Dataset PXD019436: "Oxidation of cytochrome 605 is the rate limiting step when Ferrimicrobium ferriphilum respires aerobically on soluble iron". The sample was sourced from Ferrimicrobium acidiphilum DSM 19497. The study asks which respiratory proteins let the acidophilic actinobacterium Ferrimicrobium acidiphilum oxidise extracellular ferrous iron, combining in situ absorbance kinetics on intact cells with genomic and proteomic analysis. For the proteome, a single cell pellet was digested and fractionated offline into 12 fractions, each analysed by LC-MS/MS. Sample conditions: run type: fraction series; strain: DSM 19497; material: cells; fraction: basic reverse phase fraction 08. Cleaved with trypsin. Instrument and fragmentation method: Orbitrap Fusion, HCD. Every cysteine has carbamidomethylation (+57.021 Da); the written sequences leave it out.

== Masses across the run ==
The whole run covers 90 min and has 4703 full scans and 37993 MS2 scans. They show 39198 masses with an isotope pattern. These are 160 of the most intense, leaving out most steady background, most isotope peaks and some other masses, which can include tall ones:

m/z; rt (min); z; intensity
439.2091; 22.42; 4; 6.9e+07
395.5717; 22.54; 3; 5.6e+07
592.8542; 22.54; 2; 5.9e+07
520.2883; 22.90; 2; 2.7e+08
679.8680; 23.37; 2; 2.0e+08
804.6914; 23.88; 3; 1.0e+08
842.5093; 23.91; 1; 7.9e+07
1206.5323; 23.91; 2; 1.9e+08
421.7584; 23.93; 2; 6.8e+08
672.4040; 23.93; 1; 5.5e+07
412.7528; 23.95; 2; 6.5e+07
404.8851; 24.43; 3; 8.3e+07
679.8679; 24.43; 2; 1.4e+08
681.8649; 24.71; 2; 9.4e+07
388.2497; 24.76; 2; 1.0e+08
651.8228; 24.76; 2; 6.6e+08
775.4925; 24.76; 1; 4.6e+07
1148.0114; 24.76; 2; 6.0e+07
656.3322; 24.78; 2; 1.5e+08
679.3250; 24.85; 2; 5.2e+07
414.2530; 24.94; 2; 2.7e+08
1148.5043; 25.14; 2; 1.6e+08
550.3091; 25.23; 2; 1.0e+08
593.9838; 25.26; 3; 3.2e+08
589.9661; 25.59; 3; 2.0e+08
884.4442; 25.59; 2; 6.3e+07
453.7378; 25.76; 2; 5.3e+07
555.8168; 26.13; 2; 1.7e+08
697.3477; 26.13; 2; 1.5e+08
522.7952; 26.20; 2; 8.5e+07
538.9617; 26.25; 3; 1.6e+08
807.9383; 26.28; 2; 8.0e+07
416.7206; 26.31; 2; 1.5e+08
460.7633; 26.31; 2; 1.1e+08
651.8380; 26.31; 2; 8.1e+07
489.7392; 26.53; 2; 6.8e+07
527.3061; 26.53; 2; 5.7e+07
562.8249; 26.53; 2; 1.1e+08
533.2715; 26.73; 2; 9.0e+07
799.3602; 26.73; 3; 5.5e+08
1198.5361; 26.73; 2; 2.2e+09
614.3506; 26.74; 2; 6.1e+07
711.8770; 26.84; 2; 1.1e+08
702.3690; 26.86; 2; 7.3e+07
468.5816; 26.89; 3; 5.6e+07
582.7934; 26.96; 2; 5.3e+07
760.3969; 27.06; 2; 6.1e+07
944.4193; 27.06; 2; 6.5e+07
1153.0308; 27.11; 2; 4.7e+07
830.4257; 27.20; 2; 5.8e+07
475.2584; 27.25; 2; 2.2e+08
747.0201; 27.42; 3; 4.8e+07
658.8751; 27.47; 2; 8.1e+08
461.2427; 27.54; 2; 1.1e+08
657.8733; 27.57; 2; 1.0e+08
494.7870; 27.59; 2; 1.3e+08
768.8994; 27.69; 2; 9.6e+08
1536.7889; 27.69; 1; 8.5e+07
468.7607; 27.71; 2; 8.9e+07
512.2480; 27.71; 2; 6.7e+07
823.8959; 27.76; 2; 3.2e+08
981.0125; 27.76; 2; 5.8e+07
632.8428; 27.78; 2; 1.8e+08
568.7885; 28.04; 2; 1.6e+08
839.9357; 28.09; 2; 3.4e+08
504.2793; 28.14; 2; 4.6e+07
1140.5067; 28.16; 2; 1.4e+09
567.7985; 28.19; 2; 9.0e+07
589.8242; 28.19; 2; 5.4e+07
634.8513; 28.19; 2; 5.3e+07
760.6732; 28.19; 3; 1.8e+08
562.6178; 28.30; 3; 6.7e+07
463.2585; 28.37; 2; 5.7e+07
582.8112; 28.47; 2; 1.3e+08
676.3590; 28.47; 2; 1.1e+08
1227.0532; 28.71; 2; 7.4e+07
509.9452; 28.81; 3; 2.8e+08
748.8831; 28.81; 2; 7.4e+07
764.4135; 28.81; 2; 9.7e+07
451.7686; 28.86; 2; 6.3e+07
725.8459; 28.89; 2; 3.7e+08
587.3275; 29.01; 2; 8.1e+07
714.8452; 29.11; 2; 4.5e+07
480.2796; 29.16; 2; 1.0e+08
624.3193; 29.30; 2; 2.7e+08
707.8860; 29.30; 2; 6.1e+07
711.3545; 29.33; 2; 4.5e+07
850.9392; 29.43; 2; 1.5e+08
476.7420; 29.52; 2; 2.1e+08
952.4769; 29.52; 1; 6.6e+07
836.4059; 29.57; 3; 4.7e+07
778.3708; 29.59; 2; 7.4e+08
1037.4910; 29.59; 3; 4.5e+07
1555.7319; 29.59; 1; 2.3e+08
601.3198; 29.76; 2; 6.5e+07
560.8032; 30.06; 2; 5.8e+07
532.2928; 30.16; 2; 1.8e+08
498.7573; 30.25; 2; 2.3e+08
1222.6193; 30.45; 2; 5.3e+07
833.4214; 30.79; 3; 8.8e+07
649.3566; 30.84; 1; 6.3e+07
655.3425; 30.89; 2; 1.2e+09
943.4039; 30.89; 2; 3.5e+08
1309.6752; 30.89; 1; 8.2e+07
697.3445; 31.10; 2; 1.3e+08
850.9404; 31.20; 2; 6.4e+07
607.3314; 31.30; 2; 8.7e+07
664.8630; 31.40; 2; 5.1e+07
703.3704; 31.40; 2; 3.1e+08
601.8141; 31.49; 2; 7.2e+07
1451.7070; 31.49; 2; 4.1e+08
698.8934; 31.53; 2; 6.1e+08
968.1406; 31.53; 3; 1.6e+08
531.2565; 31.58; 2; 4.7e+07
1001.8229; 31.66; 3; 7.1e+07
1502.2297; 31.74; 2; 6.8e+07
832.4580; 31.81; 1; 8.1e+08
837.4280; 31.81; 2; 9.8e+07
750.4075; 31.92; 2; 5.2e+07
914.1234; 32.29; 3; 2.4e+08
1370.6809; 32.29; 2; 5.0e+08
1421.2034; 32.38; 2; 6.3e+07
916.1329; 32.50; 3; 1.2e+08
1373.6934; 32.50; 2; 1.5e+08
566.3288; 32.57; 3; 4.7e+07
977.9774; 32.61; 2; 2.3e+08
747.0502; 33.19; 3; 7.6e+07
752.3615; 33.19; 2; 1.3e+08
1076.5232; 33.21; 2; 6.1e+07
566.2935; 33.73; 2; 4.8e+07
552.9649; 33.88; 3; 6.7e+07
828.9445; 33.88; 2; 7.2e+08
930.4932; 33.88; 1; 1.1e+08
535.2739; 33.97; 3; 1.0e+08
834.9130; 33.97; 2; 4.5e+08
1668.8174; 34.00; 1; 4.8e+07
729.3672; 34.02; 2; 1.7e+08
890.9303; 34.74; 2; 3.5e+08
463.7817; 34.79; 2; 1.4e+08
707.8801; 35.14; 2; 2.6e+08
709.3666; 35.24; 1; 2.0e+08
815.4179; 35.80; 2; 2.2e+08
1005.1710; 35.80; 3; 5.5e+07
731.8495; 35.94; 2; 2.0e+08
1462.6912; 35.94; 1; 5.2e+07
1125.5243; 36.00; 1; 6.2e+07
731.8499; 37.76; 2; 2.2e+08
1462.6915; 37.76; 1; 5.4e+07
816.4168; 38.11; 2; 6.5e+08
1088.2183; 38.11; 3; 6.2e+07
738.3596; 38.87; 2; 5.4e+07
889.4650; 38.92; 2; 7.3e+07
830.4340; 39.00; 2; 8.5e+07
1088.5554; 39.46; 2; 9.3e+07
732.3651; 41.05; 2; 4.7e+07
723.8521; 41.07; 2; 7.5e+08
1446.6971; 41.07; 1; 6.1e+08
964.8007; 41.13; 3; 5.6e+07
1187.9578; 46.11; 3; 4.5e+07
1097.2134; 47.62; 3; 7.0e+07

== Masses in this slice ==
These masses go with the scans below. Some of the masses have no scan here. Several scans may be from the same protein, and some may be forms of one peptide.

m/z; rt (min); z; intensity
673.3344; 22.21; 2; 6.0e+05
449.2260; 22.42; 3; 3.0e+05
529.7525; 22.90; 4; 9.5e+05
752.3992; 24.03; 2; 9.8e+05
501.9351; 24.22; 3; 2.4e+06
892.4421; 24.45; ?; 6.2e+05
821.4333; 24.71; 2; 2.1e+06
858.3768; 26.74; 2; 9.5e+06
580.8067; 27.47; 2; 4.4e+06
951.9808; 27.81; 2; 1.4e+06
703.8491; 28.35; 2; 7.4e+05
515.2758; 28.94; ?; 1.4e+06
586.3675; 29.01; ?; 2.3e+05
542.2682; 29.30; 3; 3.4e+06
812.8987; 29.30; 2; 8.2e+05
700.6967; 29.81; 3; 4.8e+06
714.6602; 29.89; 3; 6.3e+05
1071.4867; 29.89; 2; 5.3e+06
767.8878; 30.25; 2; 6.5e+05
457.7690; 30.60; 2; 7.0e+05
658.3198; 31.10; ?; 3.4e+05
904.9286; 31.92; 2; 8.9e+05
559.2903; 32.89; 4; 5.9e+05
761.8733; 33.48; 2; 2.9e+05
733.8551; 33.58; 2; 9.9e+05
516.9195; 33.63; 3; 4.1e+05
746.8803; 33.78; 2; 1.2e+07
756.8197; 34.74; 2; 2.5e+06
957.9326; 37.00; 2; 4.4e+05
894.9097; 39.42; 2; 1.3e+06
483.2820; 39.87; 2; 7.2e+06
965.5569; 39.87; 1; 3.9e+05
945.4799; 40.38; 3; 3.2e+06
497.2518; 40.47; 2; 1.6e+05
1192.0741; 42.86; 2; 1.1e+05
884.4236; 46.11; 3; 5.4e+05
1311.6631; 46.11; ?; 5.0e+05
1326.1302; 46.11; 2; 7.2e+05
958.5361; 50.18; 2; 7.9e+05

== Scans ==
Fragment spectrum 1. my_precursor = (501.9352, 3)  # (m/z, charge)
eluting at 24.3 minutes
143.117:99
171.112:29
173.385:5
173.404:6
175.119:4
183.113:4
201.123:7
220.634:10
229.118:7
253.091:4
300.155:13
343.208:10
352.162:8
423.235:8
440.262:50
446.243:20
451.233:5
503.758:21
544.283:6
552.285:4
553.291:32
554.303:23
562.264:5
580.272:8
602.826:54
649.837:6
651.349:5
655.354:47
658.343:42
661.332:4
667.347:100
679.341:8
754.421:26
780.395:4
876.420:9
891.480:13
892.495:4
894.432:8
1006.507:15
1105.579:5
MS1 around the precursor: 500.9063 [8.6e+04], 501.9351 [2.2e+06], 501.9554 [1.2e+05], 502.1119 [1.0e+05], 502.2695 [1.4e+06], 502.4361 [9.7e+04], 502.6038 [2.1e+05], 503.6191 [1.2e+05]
Peptide call: GIEVVDHVTNPPAR - 0.99
Protein: DNA topoisomerase 1 (topA, A0A0D8FUM1)
Fragment assignments: {"a2": 143.117, "b2": 171.112, "y1": 175.119, "internal VT-H2O": 183.113, "internal VT": 201.123, "y4++": 220.634, "internal EV": 229.118, "internal DH": 253.091, "b3": 300.155, "y3": 343.208, "internal VDH": 352.162, "y4-NH3": 423.235, "y4": 440.262, "y8++": 446.243, "internal VVDH": 451.233, "y9++": 503.758, "y10-H2O++": 544.283, "y10++": 553.291, "y5": 554.303, "y11++": 602.826, "y6": 655.354, "y12-H2O++": 658.343, "y12++": 667.347, "y7": 754.421, "y8": 891.480, "y9": 1006.507, "y10": 1105.579}

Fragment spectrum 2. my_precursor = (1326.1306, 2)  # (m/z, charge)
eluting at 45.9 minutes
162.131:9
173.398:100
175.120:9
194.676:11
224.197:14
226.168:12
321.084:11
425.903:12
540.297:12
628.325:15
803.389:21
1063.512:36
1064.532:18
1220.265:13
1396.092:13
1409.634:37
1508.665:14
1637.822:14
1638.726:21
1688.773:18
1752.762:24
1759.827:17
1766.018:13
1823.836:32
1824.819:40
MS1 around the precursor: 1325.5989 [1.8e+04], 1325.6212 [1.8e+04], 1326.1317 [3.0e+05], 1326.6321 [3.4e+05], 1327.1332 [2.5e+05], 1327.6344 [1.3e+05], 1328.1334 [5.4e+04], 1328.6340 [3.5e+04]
Peptide call: VTVEQASIADEVCSVLM[Oxidation]GDDVELR - 0.90
Protein: DNA topoisomerase (ATP-hydrolyzing) (gyrBR, A0A0D8FW09)
Fragment assignments: {"y1": 175.120, "b6": 628.325, "y7": 803.389, "y9": 1063.512, "y12": 1409.634, "y15-CH4SO": 1688.773, "y15": 1752.762, "y16-CH4SO": 1759.827, "y16": 1823.836}

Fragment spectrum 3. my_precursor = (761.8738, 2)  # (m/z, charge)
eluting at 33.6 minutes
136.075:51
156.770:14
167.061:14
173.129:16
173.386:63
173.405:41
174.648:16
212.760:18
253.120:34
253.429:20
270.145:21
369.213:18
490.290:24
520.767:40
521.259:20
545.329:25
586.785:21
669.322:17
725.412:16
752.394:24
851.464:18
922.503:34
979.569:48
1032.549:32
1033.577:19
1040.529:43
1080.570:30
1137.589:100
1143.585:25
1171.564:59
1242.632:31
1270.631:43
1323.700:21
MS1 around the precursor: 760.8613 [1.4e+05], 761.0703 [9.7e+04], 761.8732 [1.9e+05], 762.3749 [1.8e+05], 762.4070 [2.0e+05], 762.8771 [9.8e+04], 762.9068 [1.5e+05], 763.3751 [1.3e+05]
Peptide call: QMRPLVEEGMVYA - 0.80; or none of these - 0.20
Protein: DNA topoisomerase (ATP-hydrolyzing) (gyrBR, A0A0D8FW09), if the peptide is right
Fragment assignments: {"imm Y": 136.075, "y2": 253.120, "b9++": 520.767, "b6": 725.412, "b9": 1040.529, "b10": 1171.564, "a11": 1242.632, "b11": 1270.631}

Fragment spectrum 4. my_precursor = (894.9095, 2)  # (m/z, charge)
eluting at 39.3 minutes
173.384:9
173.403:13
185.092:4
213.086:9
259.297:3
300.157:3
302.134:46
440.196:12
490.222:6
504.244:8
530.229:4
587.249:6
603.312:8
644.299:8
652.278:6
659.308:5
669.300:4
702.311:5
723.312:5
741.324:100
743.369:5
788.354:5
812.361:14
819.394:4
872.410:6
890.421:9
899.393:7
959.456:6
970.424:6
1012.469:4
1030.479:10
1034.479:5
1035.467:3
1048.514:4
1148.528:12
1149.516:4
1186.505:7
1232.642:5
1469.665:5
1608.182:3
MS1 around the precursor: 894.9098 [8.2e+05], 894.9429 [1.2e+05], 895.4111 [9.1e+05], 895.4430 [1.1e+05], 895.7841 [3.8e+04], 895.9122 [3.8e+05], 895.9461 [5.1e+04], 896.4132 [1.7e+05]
Peptide call: GFIDAVSEASAPGGPMPDA - 0.99
Protein: Pseudomonalisin (pcp4, A0A0D8FTV2)
Fragment assignments: {"internal PD-CO": 185.092, "internal PD": 213.086, "internal IDA": 300.157, "y3": 302.134, "internal PGGPM": 440.196, "b5": 504.244, "y5": 530.229, "y6": 587.249, "b6": 603.312, "y8-H2O": 723.312, "y8": 741.324, "y9": 812.361, "b8": 819.394, "b9-H2O": 872.410, "b9": 890.421, "y10": 899.393, "b10-H2O": 959.456, "y11": 970.424, "b11-H2O": 1030.479, "y13": 1186.505, "b16-H2O": 1469.665}

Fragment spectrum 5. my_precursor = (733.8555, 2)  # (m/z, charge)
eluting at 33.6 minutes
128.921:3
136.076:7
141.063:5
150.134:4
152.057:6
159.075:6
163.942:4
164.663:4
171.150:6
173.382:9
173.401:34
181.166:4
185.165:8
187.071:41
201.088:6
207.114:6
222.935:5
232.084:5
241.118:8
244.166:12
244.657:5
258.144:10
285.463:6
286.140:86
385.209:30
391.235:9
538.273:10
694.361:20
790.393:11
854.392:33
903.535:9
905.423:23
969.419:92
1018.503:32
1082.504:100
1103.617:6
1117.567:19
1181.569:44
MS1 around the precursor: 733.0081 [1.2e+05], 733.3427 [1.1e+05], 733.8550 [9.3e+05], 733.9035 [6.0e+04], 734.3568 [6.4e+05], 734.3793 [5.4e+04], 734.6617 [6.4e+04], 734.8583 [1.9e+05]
Peptide call: DAVVIDCGVM[Oxidation]FPK - 0.99
Protein: Ribonuclease J 1 (rnjA, A0A0D8FVU2)
Fragment assignments: {"a2": 159.075, "b2": 187.071, "y2": 244.166, "a3": 258.144, "b3": 286.140, "b4": 385.209, "y3": 391.235, "y4": 538.273, "y6": 694.361, "y7-CH4SO": 790.393, "y7": 854.392, "y8-CH4SO": 905.423, "y8": 969.419, "y9-CH4SO": 1018.503, "y9": 1082.504, "y10-CH4SO": 1117.567, "y10": 1181.569}

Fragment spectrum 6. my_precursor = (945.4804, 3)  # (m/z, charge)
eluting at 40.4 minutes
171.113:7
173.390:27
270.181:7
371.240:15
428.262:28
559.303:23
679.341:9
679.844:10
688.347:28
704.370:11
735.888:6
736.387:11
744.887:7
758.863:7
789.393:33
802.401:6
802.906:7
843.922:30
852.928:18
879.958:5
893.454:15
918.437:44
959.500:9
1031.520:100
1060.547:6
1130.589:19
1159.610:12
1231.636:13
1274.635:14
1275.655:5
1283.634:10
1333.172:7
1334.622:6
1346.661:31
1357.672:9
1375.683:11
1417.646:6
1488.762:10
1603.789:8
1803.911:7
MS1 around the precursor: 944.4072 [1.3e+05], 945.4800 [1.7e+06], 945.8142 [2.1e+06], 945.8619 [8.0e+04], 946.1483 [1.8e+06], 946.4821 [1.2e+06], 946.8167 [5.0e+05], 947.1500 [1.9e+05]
Peptide call: AVVYDRPGTTVDTIDTVIETEMGPVR - 0.99
Protein: GTPase Der (der, A0A0D8FRW3)
Fragment assignments: {"b2": 171.113, "b3": 270.181, "y3": 371.240, "y4": 428.262, "y5": 559.303, "b13-H2O++": 679.341, "b13-H2O++ isotope": 679.844, "y6": 688.347, "b6": 704.370, "b14-H2O++": 735.888, "b14++": 744.887, "y7": 789.393, "b15++": 802.401, "b15++ isotope": 802.906, "b16-H2O++": 843.922, "b16++": 852.928, "b17-H2O++": 893.454, "y8": 918.437, "b9": 959.500, "y9": 1031.520, "b10": 1060.547, "y10": 1130.589, "b11": 1159.610, "y11": 1231.636, "b12": 1274.635, "y12": 1346.661, "b13-H2O": 1357.672, "b13": 1375.683, "b14": 1488.762, "b15": 1603.789, "b17": 1803.911}

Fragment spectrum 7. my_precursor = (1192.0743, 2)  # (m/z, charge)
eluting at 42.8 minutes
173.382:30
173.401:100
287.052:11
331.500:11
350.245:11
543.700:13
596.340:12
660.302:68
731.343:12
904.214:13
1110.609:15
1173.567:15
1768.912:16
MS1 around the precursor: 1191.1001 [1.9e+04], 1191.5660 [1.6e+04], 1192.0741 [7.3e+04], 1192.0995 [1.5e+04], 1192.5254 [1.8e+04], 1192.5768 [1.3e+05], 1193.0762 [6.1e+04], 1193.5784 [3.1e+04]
Peptide call: DDVGEVPLGGTAVGTGLNAPPGFADG - 0.60; or none of these - 0.40
Protein: Fumarate hydratase class II (fumC, A0A0D8FX52), if the peptide is right
Fragment assignments: {"y7": 660.302, "y8": 731.343, "y13": 1173.567, "y20": 1768.912}

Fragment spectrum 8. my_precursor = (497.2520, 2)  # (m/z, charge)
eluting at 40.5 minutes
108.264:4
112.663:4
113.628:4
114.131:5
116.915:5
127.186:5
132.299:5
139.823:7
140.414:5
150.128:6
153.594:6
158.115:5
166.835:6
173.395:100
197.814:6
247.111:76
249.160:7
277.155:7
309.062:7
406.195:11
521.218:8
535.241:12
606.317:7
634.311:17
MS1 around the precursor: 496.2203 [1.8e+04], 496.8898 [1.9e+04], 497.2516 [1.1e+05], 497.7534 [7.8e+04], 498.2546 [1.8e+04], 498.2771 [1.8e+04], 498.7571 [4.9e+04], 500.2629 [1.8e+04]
Peptide call: IYEVEIPM - 0.95
Protein: Transcription termination/antitermination protein NusG (nusG, A0A0D8FWQ0)
Fragment assignments: {"y2": 247.111, "a2": 249.160, "b2": 277.155, "b3": 406.195, "a5": 606.317, "b5": 634.311}

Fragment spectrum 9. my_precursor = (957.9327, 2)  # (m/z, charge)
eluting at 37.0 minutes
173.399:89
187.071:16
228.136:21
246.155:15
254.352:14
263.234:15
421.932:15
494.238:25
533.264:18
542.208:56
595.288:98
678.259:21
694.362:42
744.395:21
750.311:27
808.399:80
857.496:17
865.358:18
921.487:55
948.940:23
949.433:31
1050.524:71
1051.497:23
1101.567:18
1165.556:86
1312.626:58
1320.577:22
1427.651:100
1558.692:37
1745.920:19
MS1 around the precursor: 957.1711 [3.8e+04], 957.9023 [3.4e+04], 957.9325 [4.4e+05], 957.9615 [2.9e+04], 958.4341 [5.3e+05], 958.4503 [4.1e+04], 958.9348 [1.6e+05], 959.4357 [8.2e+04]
Peptide call: GLGEMDFDELNVTTM[Oxidation]AR - 0.99
Protein: DNA topoisomerase (ATP-hydrolyzing) (gyrBR, A0A0D8FW09)
Fragment assignments: {"internal GE": 187.071, "b3": 228.136, "y2": 246.155, "y4": 494.238, "y5": 595.288, "y6": 694.362, "b7": 750.311, "y7": 808.399, "y8": 921.487, "precursor-H2O++": 948.940, "precursor-NH3++": 949.433, "y9": 1050.524, "y10": 1165.556, "y11": 1312.626, "b12": 1320.577, "y12": 1427.651, "y13": 1558.692}

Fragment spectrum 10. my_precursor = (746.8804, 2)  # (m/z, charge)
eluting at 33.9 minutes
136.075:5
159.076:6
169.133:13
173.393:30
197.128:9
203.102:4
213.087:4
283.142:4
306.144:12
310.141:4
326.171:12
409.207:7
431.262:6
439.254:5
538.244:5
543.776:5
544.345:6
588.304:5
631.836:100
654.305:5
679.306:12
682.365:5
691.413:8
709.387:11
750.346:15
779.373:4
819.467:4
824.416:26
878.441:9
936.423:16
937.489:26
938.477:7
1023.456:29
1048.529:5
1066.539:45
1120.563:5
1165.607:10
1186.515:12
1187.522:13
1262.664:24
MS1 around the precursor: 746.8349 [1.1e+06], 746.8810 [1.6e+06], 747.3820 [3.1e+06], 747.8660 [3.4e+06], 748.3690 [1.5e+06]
Peptide call: ETPVELDFSQVTK - 0.99
Protein: Transcription termination/antitermination protein NusG (nusG, A0A0D8FWQ0)
Fragment assignments: {"internal PV-CO": 169.133, "internal PV": 197.128, "a2": 203.102, "b2-H2O": 213.087, "b3-H2O": 310.141, "internal PVE": 326.171, "b4-H2O": 409.207, "internal PVEL": 439.254, "b5-H2O": 538.244, "y11++": 631.836, "y12++": 682.365, "y6": 709.387, "y7": 824.416, "y8": 937.489, "y9-H2O": 1048.529, "y9": 1066.539, "y10": 1165.607, "y11": 1262.664}

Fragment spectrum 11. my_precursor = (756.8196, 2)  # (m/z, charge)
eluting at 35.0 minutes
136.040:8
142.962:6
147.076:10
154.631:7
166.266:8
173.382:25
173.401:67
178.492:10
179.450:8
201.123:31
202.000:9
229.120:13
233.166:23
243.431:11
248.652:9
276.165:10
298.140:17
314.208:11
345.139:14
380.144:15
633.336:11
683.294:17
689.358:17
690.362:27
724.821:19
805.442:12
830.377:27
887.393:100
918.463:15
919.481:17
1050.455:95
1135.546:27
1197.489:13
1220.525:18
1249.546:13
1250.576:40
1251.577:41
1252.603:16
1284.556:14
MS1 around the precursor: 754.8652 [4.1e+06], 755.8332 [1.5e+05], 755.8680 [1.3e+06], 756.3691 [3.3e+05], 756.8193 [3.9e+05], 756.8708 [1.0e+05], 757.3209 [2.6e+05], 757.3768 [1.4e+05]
Peptide call: DLSM[Oxidation]YGFEDYTR - 0.99
Protein: Gamma-aminobutyraldehyde dehydrogenase (prr, A0A0D8FY51)
Fragment assignments: {"a2": 201.123, "b2": 229.120, "y2": 276.165, "b3-H2O": 298.140, "internal DYT": 380.144, "y5": 683.294, "precursor-CH4SO++": 724.821, "y6": 830.377, "y7": 887.393, "y8": 1050.455, "y9": 1197.489, "y10-CH4SO": 1220.525}

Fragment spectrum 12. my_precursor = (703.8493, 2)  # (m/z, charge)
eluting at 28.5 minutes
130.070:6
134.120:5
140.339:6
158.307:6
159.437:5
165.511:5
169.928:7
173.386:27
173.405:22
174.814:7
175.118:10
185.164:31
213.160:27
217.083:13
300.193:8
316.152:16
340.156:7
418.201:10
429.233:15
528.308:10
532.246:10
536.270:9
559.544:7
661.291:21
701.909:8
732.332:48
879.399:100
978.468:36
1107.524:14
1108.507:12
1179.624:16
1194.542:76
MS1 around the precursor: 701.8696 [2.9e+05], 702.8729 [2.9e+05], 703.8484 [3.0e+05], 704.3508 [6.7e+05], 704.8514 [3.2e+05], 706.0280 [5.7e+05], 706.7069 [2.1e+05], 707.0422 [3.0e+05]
Peptide call: VLSEVFAENQDR - 0.99
Protein: Ribonuclease J 1 (rnjA, A0A0D8FVU2)
Fragment assignments: {"y1": 175.118, "a2": 185.164, "b2": 213.160, "internal SE": 217.083, "b3": 300.193, "internal SEV": 316.152, "y3": 418.201, "b4": 429.233, "b5": 528.308, "y4": 532.246, "y5": 661.291, "y6": 732.332, "y7": 879.399, "y8": 978.468, "y9": 1107.524, "y10": 1194.542}

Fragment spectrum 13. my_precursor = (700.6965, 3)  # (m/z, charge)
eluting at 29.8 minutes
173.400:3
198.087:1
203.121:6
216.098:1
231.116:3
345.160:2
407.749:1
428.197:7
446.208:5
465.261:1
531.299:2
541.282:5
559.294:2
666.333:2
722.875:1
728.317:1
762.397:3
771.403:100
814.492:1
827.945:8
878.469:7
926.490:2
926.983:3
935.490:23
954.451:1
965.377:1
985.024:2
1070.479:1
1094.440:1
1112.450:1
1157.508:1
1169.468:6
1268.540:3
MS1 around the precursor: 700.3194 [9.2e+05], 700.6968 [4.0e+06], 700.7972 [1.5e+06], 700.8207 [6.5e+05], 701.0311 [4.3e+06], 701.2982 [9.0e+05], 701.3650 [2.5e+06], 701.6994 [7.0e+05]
Peptide call: MVNTIPIGETDDGREVVVR - 0.99
Protein: DNA topoisomerase 1 (topA, A0A0D8FUM1)
Fragment assignments: {"internal NT-H2O": 198.087, "a2": 203.121, "internal NT": 216.098, "b2": 231.116, "b3": 345.160, "y7++": 407.749, "b4-H2O": 428.197, "b4": 446.208, "y8++": 465.261, "a5": 531.299, "b5-H2O": 541.282, "b5": 559.294, "y12++": 666.333, "y13++": 722.875, "y14-H2O++": 762.397, "y14++": 771.403, "y7": 814.492, "y15++": 827.945, "y16++": 878.469, "y17-H2O++": 926.490, "y17-NH3++": 926.983, "y17++": 935.490, "y18++": 985.024}

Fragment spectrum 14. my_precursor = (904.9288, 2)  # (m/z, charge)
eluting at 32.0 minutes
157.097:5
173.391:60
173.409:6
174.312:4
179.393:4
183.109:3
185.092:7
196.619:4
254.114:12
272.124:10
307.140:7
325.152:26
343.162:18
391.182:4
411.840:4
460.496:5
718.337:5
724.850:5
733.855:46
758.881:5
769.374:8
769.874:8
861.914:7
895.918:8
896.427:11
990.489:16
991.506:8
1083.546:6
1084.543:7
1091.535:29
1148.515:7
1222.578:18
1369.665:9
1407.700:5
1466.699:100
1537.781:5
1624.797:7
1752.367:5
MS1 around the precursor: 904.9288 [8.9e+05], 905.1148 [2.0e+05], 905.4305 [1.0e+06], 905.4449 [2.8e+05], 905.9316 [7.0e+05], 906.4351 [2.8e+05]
Peptide call: SPSAPFMTSTLQQ[Deamidated]EAGR - 0.45; or SPSAPFMTSTLQ[Deamidated]QEAGR - 0.40; or none of these - 0.15
The site of the modification is ambiguous.
Protein: DNA topoisomerase 1 (topA, A0A0D8FUM1)
Fragment assignments (top candidate): {"a2": 157.097, "b2": 185.092, "b3-H2O": 254.114, "b3": 272.124, "b4-H2O": 325.152, "b4": 343.162, "y13-H2O++": 724.850, "y13++": 733.855, "y14++": 769.374, "y14++ isotope": 769.874, "precursor-H2O++": 895.918, "precursor-H2O++ isotope": 896.427, "y9": 990.489, "y10": 1091.535, "y11": 1222.578, "y13": 1466.699}

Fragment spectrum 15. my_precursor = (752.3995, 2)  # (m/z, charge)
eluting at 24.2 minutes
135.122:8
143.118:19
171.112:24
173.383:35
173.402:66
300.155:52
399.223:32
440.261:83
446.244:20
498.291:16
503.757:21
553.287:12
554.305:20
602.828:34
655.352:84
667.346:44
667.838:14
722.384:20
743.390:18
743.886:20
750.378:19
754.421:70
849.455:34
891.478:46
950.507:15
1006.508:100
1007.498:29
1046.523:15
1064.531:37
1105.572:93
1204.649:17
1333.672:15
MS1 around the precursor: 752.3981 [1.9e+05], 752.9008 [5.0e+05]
The same neutral mass as scan 1, at another charge and at about the same time. Shared peaks include that scan's y8, y8++, y9, y9++, y10, y10++, y11++ and y12++.
Peptide call: GIEVVDHVTNPPAR - 0.99
Protein: DNA topoisomerase 1 (topA, A0A0D8FUM1)
Fragment assignments: {"a2": 143.118, "b2": 171.112, "b3": 300.155, "b4": 399.223, "y4": 440.261, "y8++": 446.244, "b5": 498.291, "y9++": 503.757, "y10++": 553.287, "y5": 554.305, "y11++": 602.828, "y6": 655.352, "y12++": 667.346, "a7": 722.384, "precursor-H2O++": 743.390, "precursor-NH3++": 743.886, "b7": 750.378, "y7": 754.421, "b8": 849.455, "y8": 891.478, "y9": 1006.508, "b10-H2O": 1046.523, "b10": 1064.531, "y10": 1105.572, "y11": 1204.649, "y12": 1333.672}

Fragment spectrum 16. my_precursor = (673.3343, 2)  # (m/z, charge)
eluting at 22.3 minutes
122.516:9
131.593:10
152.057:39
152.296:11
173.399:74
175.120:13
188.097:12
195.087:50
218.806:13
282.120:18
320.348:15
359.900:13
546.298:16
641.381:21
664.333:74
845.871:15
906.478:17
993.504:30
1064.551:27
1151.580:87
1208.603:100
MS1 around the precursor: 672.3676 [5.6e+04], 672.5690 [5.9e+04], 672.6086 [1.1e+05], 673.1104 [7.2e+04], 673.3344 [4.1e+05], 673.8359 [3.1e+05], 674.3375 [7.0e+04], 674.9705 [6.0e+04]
Peptide call: HGSASQNLASFAR - 0.99
Protein: Adenine deaminase (adeC, A0A0D8FTF0)
Fragment assignments: {"y1": 175.120, "b2": 195.087, "b3": 282.120, "precursor-H2O++": 664.333, "y8": 906.478, "y9": 993.504, "y10": 1064.551, "y11": 1151.580, "y12": 1208.603}

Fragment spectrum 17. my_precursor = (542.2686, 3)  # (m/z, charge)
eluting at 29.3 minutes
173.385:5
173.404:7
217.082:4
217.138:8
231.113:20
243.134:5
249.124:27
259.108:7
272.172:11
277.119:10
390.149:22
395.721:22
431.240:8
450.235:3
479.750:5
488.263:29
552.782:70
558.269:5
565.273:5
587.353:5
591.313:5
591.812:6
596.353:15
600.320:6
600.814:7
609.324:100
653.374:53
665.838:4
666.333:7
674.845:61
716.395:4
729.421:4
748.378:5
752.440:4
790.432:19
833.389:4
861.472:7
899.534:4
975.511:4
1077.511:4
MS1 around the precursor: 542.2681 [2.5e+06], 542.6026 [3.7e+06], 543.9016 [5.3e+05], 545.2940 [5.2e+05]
Peptide call: EFMLENAHGPNIPR - 0.99
Protein: Pyruvate kinase (pyk, A0A0D8FYA1)
Fragment assignments: {"internal LE": 243.134, "a2": 249.124, "b2-H2O": 259.108, "y2": 272.172, "b2": 277.119, "b3-H2O": 390.149, "y7++": 395.721, "y8++": 431.240, "y12+++": 450.235, "y9-NH3++": 479.750, "y9++": 488.263, "y10++": 552.782, "y5": 596.353, "y11-H2O++": 600.320, "y11-NH3++": 600.814, "y11++": 609.324, "y6": 653.374, "y12-H2O++": 665.838, "y12-NH3++": 666.333, "y12++": 674.845, "y13++": 748.378, "y7": 790.432, "y8": 861.472, "y9": 975.511}

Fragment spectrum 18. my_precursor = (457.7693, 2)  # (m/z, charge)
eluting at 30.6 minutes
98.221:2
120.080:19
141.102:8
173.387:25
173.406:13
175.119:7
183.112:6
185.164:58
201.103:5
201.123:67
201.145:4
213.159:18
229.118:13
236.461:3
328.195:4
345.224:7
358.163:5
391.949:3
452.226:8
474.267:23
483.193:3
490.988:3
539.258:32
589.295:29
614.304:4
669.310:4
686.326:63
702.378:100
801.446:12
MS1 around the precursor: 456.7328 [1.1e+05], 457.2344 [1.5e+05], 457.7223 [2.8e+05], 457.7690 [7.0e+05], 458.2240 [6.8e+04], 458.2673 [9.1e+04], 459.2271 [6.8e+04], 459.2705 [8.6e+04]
Peptide call: LVLDELGR - 0.99
Protein: Abortive infection protein-like C-terminal domain-containing protein (FEAC_28650, A0A0D8FT14)
Fragment assignments: {"y1": 175.119, "a2": 185.164, "internal LD-CO": 201.123, "b2": 213.159, "internal LD": 229.118, "y3-NH3": 328.195, "y3": 345.224, "internal LDE": 358.163, "y4": 474.267, "y5": 589.295, "y6": 702.378, "y7": 801.446}

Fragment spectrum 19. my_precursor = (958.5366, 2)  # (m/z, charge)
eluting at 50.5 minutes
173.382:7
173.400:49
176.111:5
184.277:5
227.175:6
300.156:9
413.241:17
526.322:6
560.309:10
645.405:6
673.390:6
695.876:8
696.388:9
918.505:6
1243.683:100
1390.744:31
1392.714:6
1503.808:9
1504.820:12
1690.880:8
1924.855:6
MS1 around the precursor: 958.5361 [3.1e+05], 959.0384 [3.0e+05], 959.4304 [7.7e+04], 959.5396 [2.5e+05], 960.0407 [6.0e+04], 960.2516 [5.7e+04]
Peptide call: LIGEIFPAGVFNVVLGDR - 0.60; or none of these - 0.40
Protein: Gamma-aminobutyraldehyde dehydrogenase (prr, A0A0D8FY51), if the peptide is right
Fragment assignments: {"b2": 227.175, "internal IGE": 300.156, "b4": 413.241, "b5": 526.322, "b6": 673.390, "y13++": 695.876, "y12": 1243.683, "y13": 1390.744}

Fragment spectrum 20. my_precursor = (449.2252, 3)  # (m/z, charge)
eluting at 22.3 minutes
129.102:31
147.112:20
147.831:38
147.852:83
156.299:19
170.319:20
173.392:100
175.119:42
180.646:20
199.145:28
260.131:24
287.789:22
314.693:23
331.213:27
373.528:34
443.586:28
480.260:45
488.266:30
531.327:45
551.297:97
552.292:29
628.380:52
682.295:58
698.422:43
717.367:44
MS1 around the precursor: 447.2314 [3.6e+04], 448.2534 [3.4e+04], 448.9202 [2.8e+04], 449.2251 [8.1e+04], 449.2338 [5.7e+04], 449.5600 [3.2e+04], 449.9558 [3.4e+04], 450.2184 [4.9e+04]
Peptide call: HGSASQNLASFAR - 0.90
Protein: Adenine deaminase (adeC, A0A0D8FTF0)
Fragment assignments: {"y1": 175.119, "y4": 480.260, "y5": 551.297, "b7": 682.295}
Another precursor seems to contribute: RLAM[Oxidation]AGTPSIGVR, charge 3, m/z 448.92; its peaks: b4 488.266, y5 531.327, y6 628.380, b7 717.367

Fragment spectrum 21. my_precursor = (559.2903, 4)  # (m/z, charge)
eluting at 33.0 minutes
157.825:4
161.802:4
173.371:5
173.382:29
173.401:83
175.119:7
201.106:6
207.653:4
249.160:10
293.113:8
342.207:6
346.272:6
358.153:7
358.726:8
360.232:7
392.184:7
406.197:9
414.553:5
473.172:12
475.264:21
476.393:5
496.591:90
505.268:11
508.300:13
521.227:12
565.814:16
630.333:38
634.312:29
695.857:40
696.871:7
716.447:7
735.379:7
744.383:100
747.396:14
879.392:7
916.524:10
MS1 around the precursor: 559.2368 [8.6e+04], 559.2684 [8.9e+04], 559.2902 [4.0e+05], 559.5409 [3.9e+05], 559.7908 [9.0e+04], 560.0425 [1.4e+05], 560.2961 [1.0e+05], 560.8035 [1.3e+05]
Peptide call: IYEVEIPMEDVAEIKN[Deamidated]GKR - 0.98
Protein: Transcription termination/antitermination protein NusG (nusG, A0A0D8FWQ0)
Fragment assignments: {"y1": 175.119, "a2": 249.160, "internal YE": 293.113, "y6++": 358.726, "internal YEV": 392.184, "b3": 406.197, "internal PMED": 473.172, "y4": 475.264, "y13+++": 496.591, "b4": 505.268, "y9++": 508.300, "internal YEVE": 521.227, "y10++": 565.814, "y11++": 630.333, "b5": 634.312, "y12++": 695.857, "y6": 716.447, "y13-H2O++": 735.379, "y13++": 744.383, "b6": 747.396, "y8": 916.524}

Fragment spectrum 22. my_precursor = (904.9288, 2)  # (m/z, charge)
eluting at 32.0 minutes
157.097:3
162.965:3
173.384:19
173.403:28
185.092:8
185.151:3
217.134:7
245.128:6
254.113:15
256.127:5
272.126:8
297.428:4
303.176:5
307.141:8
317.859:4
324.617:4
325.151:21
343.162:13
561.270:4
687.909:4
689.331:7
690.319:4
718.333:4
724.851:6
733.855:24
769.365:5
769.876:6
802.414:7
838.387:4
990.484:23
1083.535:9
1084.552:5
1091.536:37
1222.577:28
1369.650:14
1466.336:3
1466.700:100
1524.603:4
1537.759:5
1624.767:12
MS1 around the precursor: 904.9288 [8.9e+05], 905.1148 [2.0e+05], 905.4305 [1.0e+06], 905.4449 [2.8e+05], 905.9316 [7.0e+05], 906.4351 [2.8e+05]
Peptide call: SPSAPFMTSTLQQ[Deamidated]EAGR - 0.90; or SPSAPFMTSTLQ[Deamidated]QEAGR - 0.05
The site of the modification is ambiguous.
Protein: DNA topoisomerase 1 (topA, A0A0D8FUM1)
Fragment assignments (top candidate): {"a2": 157.097, "b2": 185.092, "internal PF-CO": 217.134, "internal PF": 245.128, "b3-H2O": 254.113, "b3": 272.126, "y3": 303.176, "b4-H2O": 325.151, "b4": 343.162, "y5": 561.270, "y6": 689.331, "b7": 718.333, "y13-H2O++": 724.851, "y13++": 733.855, "y14++": 769.365, "y7": 802.414, "y9": 990.484, "y10": 1091.536, "y11": 1222.577, "y12": 1369.650, "y13": 1466.700, "y14": 1537.759, "y15": 1624.767}

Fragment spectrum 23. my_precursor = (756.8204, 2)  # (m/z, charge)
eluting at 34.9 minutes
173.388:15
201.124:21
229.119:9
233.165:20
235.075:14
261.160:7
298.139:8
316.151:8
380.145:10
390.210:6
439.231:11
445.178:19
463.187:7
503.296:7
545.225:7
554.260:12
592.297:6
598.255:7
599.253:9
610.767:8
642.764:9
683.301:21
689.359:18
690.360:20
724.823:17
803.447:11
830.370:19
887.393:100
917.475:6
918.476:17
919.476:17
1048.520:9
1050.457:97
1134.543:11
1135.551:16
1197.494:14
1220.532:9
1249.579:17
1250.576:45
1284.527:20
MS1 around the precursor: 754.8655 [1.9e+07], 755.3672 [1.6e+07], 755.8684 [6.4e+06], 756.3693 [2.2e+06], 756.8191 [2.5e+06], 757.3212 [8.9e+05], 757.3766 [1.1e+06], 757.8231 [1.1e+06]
The same precursor as scan 11 and at about the same time. Recurring here: scan 11's b2, y5, y6, y7, y8 and y9.
Peptide call: DLSM[Oxidation]YGFEDYTR - 0.99
Protein: Gamma-aminobutyraldehyde dehydrogenase (prr, A0A0D8FY51)
Fragment assignments: {"a2": 201.124, "b2": 229.119, "internal SM[Oxidation]": 235.075, "b3-H2O": 298.139, "b3": 316.151, "internal DYT": 380.145, "y3": 439.231, "b4-H2O": 445.178, "b4": 463.187, "y4": 554.260, "y9++": 599.253, "y10-CH4SO++": 610.767, "y10++": 642.764, "y5": 683.301, "precursor-CH4SO++": 724.823, "y6": 830.370, "y7": 887.393, "y8": 1050.457, "y9": 1197.494, "y10-CH4SO": 1220.532, "y10": 1284.527}

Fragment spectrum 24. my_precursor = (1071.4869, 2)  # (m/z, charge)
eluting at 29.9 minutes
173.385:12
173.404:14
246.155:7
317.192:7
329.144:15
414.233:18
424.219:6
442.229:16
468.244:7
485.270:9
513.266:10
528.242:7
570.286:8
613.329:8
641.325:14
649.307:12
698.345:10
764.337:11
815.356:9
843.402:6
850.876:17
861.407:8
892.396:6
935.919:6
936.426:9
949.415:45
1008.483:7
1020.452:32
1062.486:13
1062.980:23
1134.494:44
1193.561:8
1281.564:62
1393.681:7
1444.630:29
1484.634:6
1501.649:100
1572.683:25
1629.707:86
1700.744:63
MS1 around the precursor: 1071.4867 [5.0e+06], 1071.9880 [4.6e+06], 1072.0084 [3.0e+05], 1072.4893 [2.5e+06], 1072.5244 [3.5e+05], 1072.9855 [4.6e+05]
Peptide call: AAEGIAGAGYFNAGQDCTAAAR - 0.99
Protein: Gamma-aminobutyraldehyde dehydrogenase (prr, A0A0D8FY51)
Fragment assignments: {"y2": 246.155, "y3": 317.192, "b4": 329.144, "a5": 414.233, "b5-H2O": 424.219, "b5": 442.229, "a6": 485.270, "b6": 513.266, "b7": 570.286, "a8": 613.329, "b8": 641.325, "y6": 649.307, "b9": 698.345, "y7": 764.337, "y16++": 815.356, "b10-H2O": 843.402, "y17++": 850.876, "b10": 861.407, "y8": 892.396, "y19++": 935.919, "y19++ isotope": 936.426, "y9": 949.415, "b11": 1008.483, "y10": 1020.452, "precursor-H2O++": 1062.486, "precursor-NH3++": 1062.980, "y11": 1134.494, "b13": 1193.561, "y12": 1281.564, "y13": 1444.630, "y14-NH3": 1484.634, "y14": 1501.649, "y15": 1572.683, "y16": 1629.707, "y17": 1700.744}

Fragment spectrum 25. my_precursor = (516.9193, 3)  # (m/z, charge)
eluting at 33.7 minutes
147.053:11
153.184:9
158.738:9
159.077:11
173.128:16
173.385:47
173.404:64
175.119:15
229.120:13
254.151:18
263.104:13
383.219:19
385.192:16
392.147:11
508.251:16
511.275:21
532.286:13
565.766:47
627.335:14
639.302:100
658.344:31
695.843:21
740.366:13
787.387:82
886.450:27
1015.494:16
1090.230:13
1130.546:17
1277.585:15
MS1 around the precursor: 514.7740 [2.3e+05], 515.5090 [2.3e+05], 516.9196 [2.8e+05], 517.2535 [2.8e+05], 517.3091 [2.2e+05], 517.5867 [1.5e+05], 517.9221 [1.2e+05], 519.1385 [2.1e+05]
Peptide call: ASIFDEVEFQAHR - 0.99
Protein: DNA topoisomerase (ATP-hydrolyzing) (gyrBR, A0A0D8FW09)
Fragment assignments: {"b2": 159.077, "y1": 175.119, "internal EV": 229.120, "b3-H2O": 254.151, "internal FD": 263.104, "y3": 383.219, "y6-H2O++": 385.192, "internal FDE": 392.147, "y8++": 508.251, "y4": 511.275, "y9++": 565.766, "y10++": 639.302, "y5": 658.344, "y11++": 695.843, "y6": 787.387, "y7": 886.450, "y8": 1015.494, "y10": 1277.585}

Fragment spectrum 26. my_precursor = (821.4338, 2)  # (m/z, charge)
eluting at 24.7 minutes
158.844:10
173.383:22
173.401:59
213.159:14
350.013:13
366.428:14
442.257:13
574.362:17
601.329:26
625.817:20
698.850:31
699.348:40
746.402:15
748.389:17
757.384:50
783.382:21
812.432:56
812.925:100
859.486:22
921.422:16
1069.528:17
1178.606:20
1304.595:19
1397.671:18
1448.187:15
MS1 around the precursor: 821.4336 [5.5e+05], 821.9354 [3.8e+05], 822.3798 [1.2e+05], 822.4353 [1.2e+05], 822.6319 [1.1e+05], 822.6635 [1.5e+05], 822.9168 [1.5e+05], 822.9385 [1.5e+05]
Peptide call: KPTHGFDIGDTVQVK - 0.99
Protein: Transcription termination/antitermination protein NusG (nusG, A0A0D8FWQ0)
Fragment assignments: {"y5": 574.362, "b12-H2O++": 625.817, "b13++": 698.850, "b13++ isotope": 699.348, "y7": 746.402, "b14++": 748.389, "y14++": 757.384, "b7": 783.382, "precursor-H2O++": 812.432, "precursor-NH3++": 812.925, "y8": 859.486, "y11": 1178.606}

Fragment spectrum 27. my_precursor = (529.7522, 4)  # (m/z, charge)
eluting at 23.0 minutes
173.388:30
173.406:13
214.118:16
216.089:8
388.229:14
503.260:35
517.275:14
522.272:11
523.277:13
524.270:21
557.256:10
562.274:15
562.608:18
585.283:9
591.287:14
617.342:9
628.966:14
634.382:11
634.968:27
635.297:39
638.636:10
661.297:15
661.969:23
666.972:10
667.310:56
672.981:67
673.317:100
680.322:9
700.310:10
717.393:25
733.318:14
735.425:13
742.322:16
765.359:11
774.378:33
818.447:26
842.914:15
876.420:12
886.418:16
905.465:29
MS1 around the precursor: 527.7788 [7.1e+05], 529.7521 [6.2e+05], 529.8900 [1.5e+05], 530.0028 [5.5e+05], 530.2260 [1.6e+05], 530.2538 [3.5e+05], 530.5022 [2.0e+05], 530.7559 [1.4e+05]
Peptide call: VNMSHGTFAEHSTTIDNVR - 0.99
Protein: Pyruvate kinase (pyk, A0A0D8FYA1)
Fragment assignments: {"b2": 214.118, "y3": 388.229, "y4": 503.260, "y15+++": 562.274, "y15+++ isotope": 562.608, "y16+++": 591.287, "y17+++": 634.968, "y17+++ isotope": 635.297, "y18+++": 672.981, "y18+++ isotope": 673.317, "b13++": 700.310, "y6": 717.393, "b14-NH3++": 742.322, "y14++": 774.378, "y7": 818.447, "y15++": 842.914, "y16++": 886.418, "y8": 905.465}

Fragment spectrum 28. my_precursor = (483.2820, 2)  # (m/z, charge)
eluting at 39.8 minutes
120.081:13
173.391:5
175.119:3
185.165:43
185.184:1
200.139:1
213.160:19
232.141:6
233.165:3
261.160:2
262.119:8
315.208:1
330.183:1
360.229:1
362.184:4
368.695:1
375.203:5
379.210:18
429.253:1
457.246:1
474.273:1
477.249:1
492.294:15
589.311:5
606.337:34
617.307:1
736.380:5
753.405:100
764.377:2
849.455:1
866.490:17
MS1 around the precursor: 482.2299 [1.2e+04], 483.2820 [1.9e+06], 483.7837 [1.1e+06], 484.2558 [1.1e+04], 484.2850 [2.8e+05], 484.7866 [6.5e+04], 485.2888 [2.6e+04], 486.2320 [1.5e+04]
Peptide call: VLFNIFGR - 0.99
Protein: Transcription termination/antitermination protein NusG (nusG, A0A0D8FWQ0)
Fragment assignments: {"imm F": 120.081, "y1": 175.119, "a2": 185.165, "b2": 213.160, "y2": 232.141, "internal LF-CO": 233.165, "internal LF": 261.160, "internal FN": 262.119, "b3": 360.229, "y3-NH3": 362.184, "y6-NH3++": 368.695, "internal LFN": 375.203, "y3": 379.210, "b4-NH3": 457.246, "b4": 474.273, "y4": 492.294, "y5-NH3": 589.311, "y5": 606.337, "y6-NH3": 736.380, "y6": 753.405, "y7-NH3": 849.455, "y7": 866.490}

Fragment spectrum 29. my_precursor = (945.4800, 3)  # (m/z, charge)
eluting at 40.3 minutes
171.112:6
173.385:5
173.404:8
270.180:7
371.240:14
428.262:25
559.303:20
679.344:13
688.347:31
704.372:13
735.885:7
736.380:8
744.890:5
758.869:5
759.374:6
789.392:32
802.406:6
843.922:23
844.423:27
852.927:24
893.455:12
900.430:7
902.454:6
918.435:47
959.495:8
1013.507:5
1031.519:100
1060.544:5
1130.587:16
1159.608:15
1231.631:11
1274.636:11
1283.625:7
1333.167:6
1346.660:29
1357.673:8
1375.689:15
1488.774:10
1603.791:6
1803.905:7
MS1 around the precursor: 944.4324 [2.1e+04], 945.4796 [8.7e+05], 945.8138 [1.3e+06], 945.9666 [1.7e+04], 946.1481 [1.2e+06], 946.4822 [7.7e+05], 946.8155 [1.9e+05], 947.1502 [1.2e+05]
Same precursor as scan 6 and at about the same time. Recurring here: that scan's y5, y6, y7, y8, y9, y10, y11 and y12.
Peptide call: AVVYDRPGTTVDTIDTVIETEMGPVR - 0.99
Protein: GTPase Der (der, A0A0D8FRW3)
Fragment assignments: {"b2": 171.112, "b3": 270.180, "y3": 371.240, "y4": 428.262, "y5": 559.303, "b13-H2O++": 679.344, "y6": 688.347, "b6": 704.372, "b14-H2O++": 735.885, "b14-NH3++": 736.380, "b14++": 744.890, "y7": 789.392, "b15++": 802.406, "b16-H2O++": 843.922, "b16-H2O++ isotope": 844.423, "b16++": 852.927, "b17-H2O++": 893.455, "y8-H2O": 900.430, "b17++": 902.454, "y8": 918.435, "b9": 959.495, "y9-H2O": 1013.507, "y9": 1031.519, "b10": 1060.544, "y10": 1130.587, "b11": 1159.608, "y11": 1231.631, "b12": 1274.636, "y12": 1346.660, "b13-H2O": 1357.673, "b13": 1375.689, "b14": 1488.774, "b15": 1603.791, "b17": 1803.905}

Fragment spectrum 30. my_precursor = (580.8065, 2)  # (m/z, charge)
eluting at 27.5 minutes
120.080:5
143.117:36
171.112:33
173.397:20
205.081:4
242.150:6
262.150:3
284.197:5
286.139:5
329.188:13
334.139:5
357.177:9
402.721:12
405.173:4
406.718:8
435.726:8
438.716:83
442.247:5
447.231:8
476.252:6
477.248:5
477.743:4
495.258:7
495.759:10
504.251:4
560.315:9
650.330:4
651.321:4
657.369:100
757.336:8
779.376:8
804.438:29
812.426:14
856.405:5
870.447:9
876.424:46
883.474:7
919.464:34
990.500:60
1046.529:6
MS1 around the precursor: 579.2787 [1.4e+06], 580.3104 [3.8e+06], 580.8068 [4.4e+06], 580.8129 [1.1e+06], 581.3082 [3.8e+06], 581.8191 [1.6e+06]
Peptide call: AVAN[Deamidated]FPISGQR - 0.99
Protein: Fumarate hydratase class II (fumC, A0A0D8FX52)
Fragment assignments: {"imm F": 120.080, "a2": 143.117, "b2": 171.112, "b3": 242.150, "internal VAN[Deamidated]": 286.139, "y6++": 329.188, "internal AN[Deamidated]F": 334.139, "b4": 357.177, "y7++": 402.721, "y4": 447.231, "y9++": 495.759, "y5": 560.315, "y6": 657.369, "y7": 804.438, "y8": 919.464, "y9": 990.500}

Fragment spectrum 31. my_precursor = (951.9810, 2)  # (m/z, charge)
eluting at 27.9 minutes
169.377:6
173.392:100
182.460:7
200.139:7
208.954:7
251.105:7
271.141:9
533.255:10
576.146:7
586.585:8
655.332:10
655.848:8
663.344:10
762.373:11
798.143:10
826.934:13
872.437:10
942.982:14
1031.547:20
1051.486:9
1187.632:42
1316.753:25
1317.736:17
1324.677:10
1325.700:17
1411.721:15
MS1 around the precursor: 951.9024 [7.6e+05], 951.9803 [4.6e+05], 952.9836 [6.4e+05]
Peptide call: SYLQSHGVEVTTESPLR - 0.90
Protein: Pseudomonalisin (pcp4, A0A0D8FTV2)
Fragment assignments: {"b2": 251.105, "y15++": 826.934, "b8": 872.437, "precursor-H2O++": 942.982, "y9": 1031.547, "y11": 1187.632, "y12": 1324.677, "y13": 1411.721}

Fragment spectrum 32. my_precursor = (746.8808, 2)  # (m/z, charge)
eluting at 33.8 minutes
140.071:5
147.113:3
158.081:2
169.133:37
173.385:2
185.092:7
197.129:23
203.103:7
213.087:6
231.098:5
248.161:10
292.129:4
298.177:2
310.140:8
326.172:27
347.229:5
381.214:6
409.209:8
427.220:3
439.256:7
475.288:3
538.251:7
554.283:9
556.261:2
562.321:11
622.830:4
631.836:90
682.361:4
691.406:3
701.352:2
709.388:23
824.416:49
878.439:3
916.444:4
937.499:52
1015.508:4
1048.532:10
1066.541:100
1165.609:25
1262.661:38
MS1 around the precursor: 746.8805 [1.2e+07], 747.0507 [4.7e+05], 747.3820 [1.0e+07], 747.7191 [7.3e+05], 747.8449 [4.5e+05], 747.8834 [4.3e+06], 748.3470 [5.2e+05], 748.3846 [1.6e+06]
Same precursor as scan 10 and at about the same time. The peaks in common include that scan's y6, y7, y8, y9, y10, y11, y11++ and y12++.
Peptide call: ETPVELDFSQVTK - 0.99
Protein: Transcription termination/antitermination protein NusG (nusG, A0A0D8FWQ0)
Fragment assignments: {"y1": 147.113, "internal PV-CO": 169.133, "internal PV": 197.129, "a2": 203.103, "b2-H2O": 213.087, "b2": 231.098, "y2": 248.161, "internal TPV": 298.177, "b3-H2O": 310.140, "internal PVE": 326.172, "y3": 347.229, "b4-H2O": 409.209, "b4": 427.220, "internal PVEL": 439.256, "y4": 475.288, "b5-H2O": 538.251, "internal PVELD": 554.283, "b5": 556.261, "y5": 562.321, "y11-H2O++": 622.830, "y11++": 631.836, "y12++": 682.361, "internal PVELDF": 701.352, "y6": 709.388, "y7": 824.416, "y8": 937.499, "y9-H2O": 1048.532, "y9": 1066.541, "y10": 1165.609, "y11": 1262.661}

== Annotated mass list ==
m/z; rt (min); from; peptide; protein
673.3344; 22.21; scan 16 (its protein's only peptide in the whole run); HGSASQNLASFAR; adeC (rests on one peptide)
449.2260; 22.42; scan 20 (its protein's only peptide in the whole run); HGSASQNLASFAR; adeC (rests on one peptide)
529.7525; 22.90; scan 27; VNMSHGTFAEHSTTIDNVR; pyk
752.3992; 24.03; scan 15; GIEVVDHVTNPPAR; topA
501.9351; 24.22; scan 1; GIEVVDHVTNPPAR; topA
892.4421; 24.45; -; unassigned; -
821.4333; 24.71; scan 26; KPTHGFDIGDTVQVK; nusG
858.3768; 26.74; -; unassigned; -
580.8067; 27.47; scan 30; AVAN[Deamidated]FPISGQR; fumC
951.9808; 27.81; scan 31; SYLQSHGVEVTTESPLR; pcp4
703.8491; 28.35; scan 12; VLSEVFAENQDR; rnjA
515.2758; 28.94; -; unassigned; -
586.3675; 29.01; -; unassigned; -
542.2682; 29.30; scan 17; EFMLENAHGPNIPR; pyk
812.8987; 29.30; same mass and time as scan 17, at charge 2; EFMLENAHGPNIPR; pyk
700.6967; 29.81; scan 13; MVNTIPIGETDDGREVVVR; topA
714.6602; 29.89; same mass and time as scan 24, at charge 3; AAEGIAGAGYFNAGQDCTAAAR; prr
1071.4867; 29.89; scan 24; AAEGIAGAGYFNAGQDCTAAAR; prr
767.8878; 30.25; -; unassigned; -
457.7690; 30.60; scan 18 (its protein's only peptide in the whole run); LVLDELGR; Abortive infection protein-like C-terminal domain-containing protein (A0A0D8FT14) (rests on one peptide)
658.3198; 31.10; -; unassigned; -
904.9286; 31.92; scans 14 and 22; SPSAPFMTSTLQQ[Deamidated]EAGR (site uncertain); topA
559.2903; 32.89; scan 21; IYEVEIPMEDVAEIKN[Deamidated]GKR; nusG
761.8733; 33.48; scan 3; QMRPLVEEGMVYA (uncertain); gyrBR, if the peptide is right
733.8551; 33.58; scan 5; DAVVIDCGVM[Oxidation]FPK; rnjA
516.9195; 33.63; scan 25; ASIFDEVEFQAHR; gyrBR
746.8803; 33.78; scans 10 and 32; ETPVELDFSQVTK; nusG
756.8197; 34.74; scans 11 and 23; DLSM[Oxidation]YGFEDYTR; prr
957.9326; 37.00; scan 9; GLGEMDFDELNVTTM[Oxidation]AR; gyrBR
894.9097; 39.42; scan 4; GFIDAVSEASAPGGPMPDA; pcp4
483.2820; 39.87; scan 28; VLFNIFGR; nusG
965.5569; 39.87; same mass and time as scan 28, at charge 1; VLFNIFGR; nusG
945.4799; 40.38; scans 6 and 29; AVVYDRPGTTVDTIDTVIETEMGPVR; der
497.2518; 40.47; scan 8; IYEVEIPM; nusG
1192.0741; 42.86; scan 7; DDVGEVPLGGTAVGTGLNAPPGFADG (uncertain); fumC, if the peptide is right
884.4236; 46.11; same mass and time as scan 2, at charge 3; VTVEQASIADEVCSVLM[Oxidation]GDDVELR; gyrBR
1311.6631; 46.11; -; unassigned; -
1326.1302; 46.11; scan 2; VTVEQASIADEVCSVLM[Oxidation]GDDVELR; gyrBR
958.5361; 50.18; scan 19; LIGEIFPAGVFNVVLGDR (uncertain); prr, if the peptide is right

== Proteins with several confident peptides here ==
- Scans 1, 13, 14, 15 and 22: 3 peptides of DNA topoisomerase 1 (topA, A0A0D8FUM1). These scans cover residues 285-301, 489-502 and 617-635 of its 862 residues.
- Scans 2, 9 and 25: 3 peptides of DNA topoisomerase (ATP-hydrolyzing) (gyrBR, A0A0D8FW09). These scans cover residues 180-192, 579-595 and 603-626 of its 642 residues. Scan 3 may belong here too.
- Scans 4 and 31: 2 peptides of Pseudomonalisin (pcp4, A0A0D8FTV2). These scans cover residues 43-59 and 230-248 of its 483 residues.
- Scans 5 and 12: 2 peptides of Ribonuclease J 1 (rnjA, A0A0D8FVU2). These scans cover residues 34-46 and 216-227 of its 555 residues.
- Scans 8, 10, 21, 26, 28 and 32: 5 peptides of Transcription termination/antitermination protein NusG (nusG, A0A0D8FWQ0). These scans cover residues 112-130, 199-213 and 236-256 of its 257 residues.
- Scans 11, 23 and 24: 2 peptides of Gamma-aminobutyraldehyde dehydrogenase (prr, A0A0D8FY51). These scans cover residues 266-287 and 455-466 of its 477 residues. Scan 19 may belong here too.
- Scans 17 and 27: 2 peptides of Pyruvate kinase (pyk, A0A0D8FYA1). These scans cover residues 36-54 and 206-219 of its 491 residues.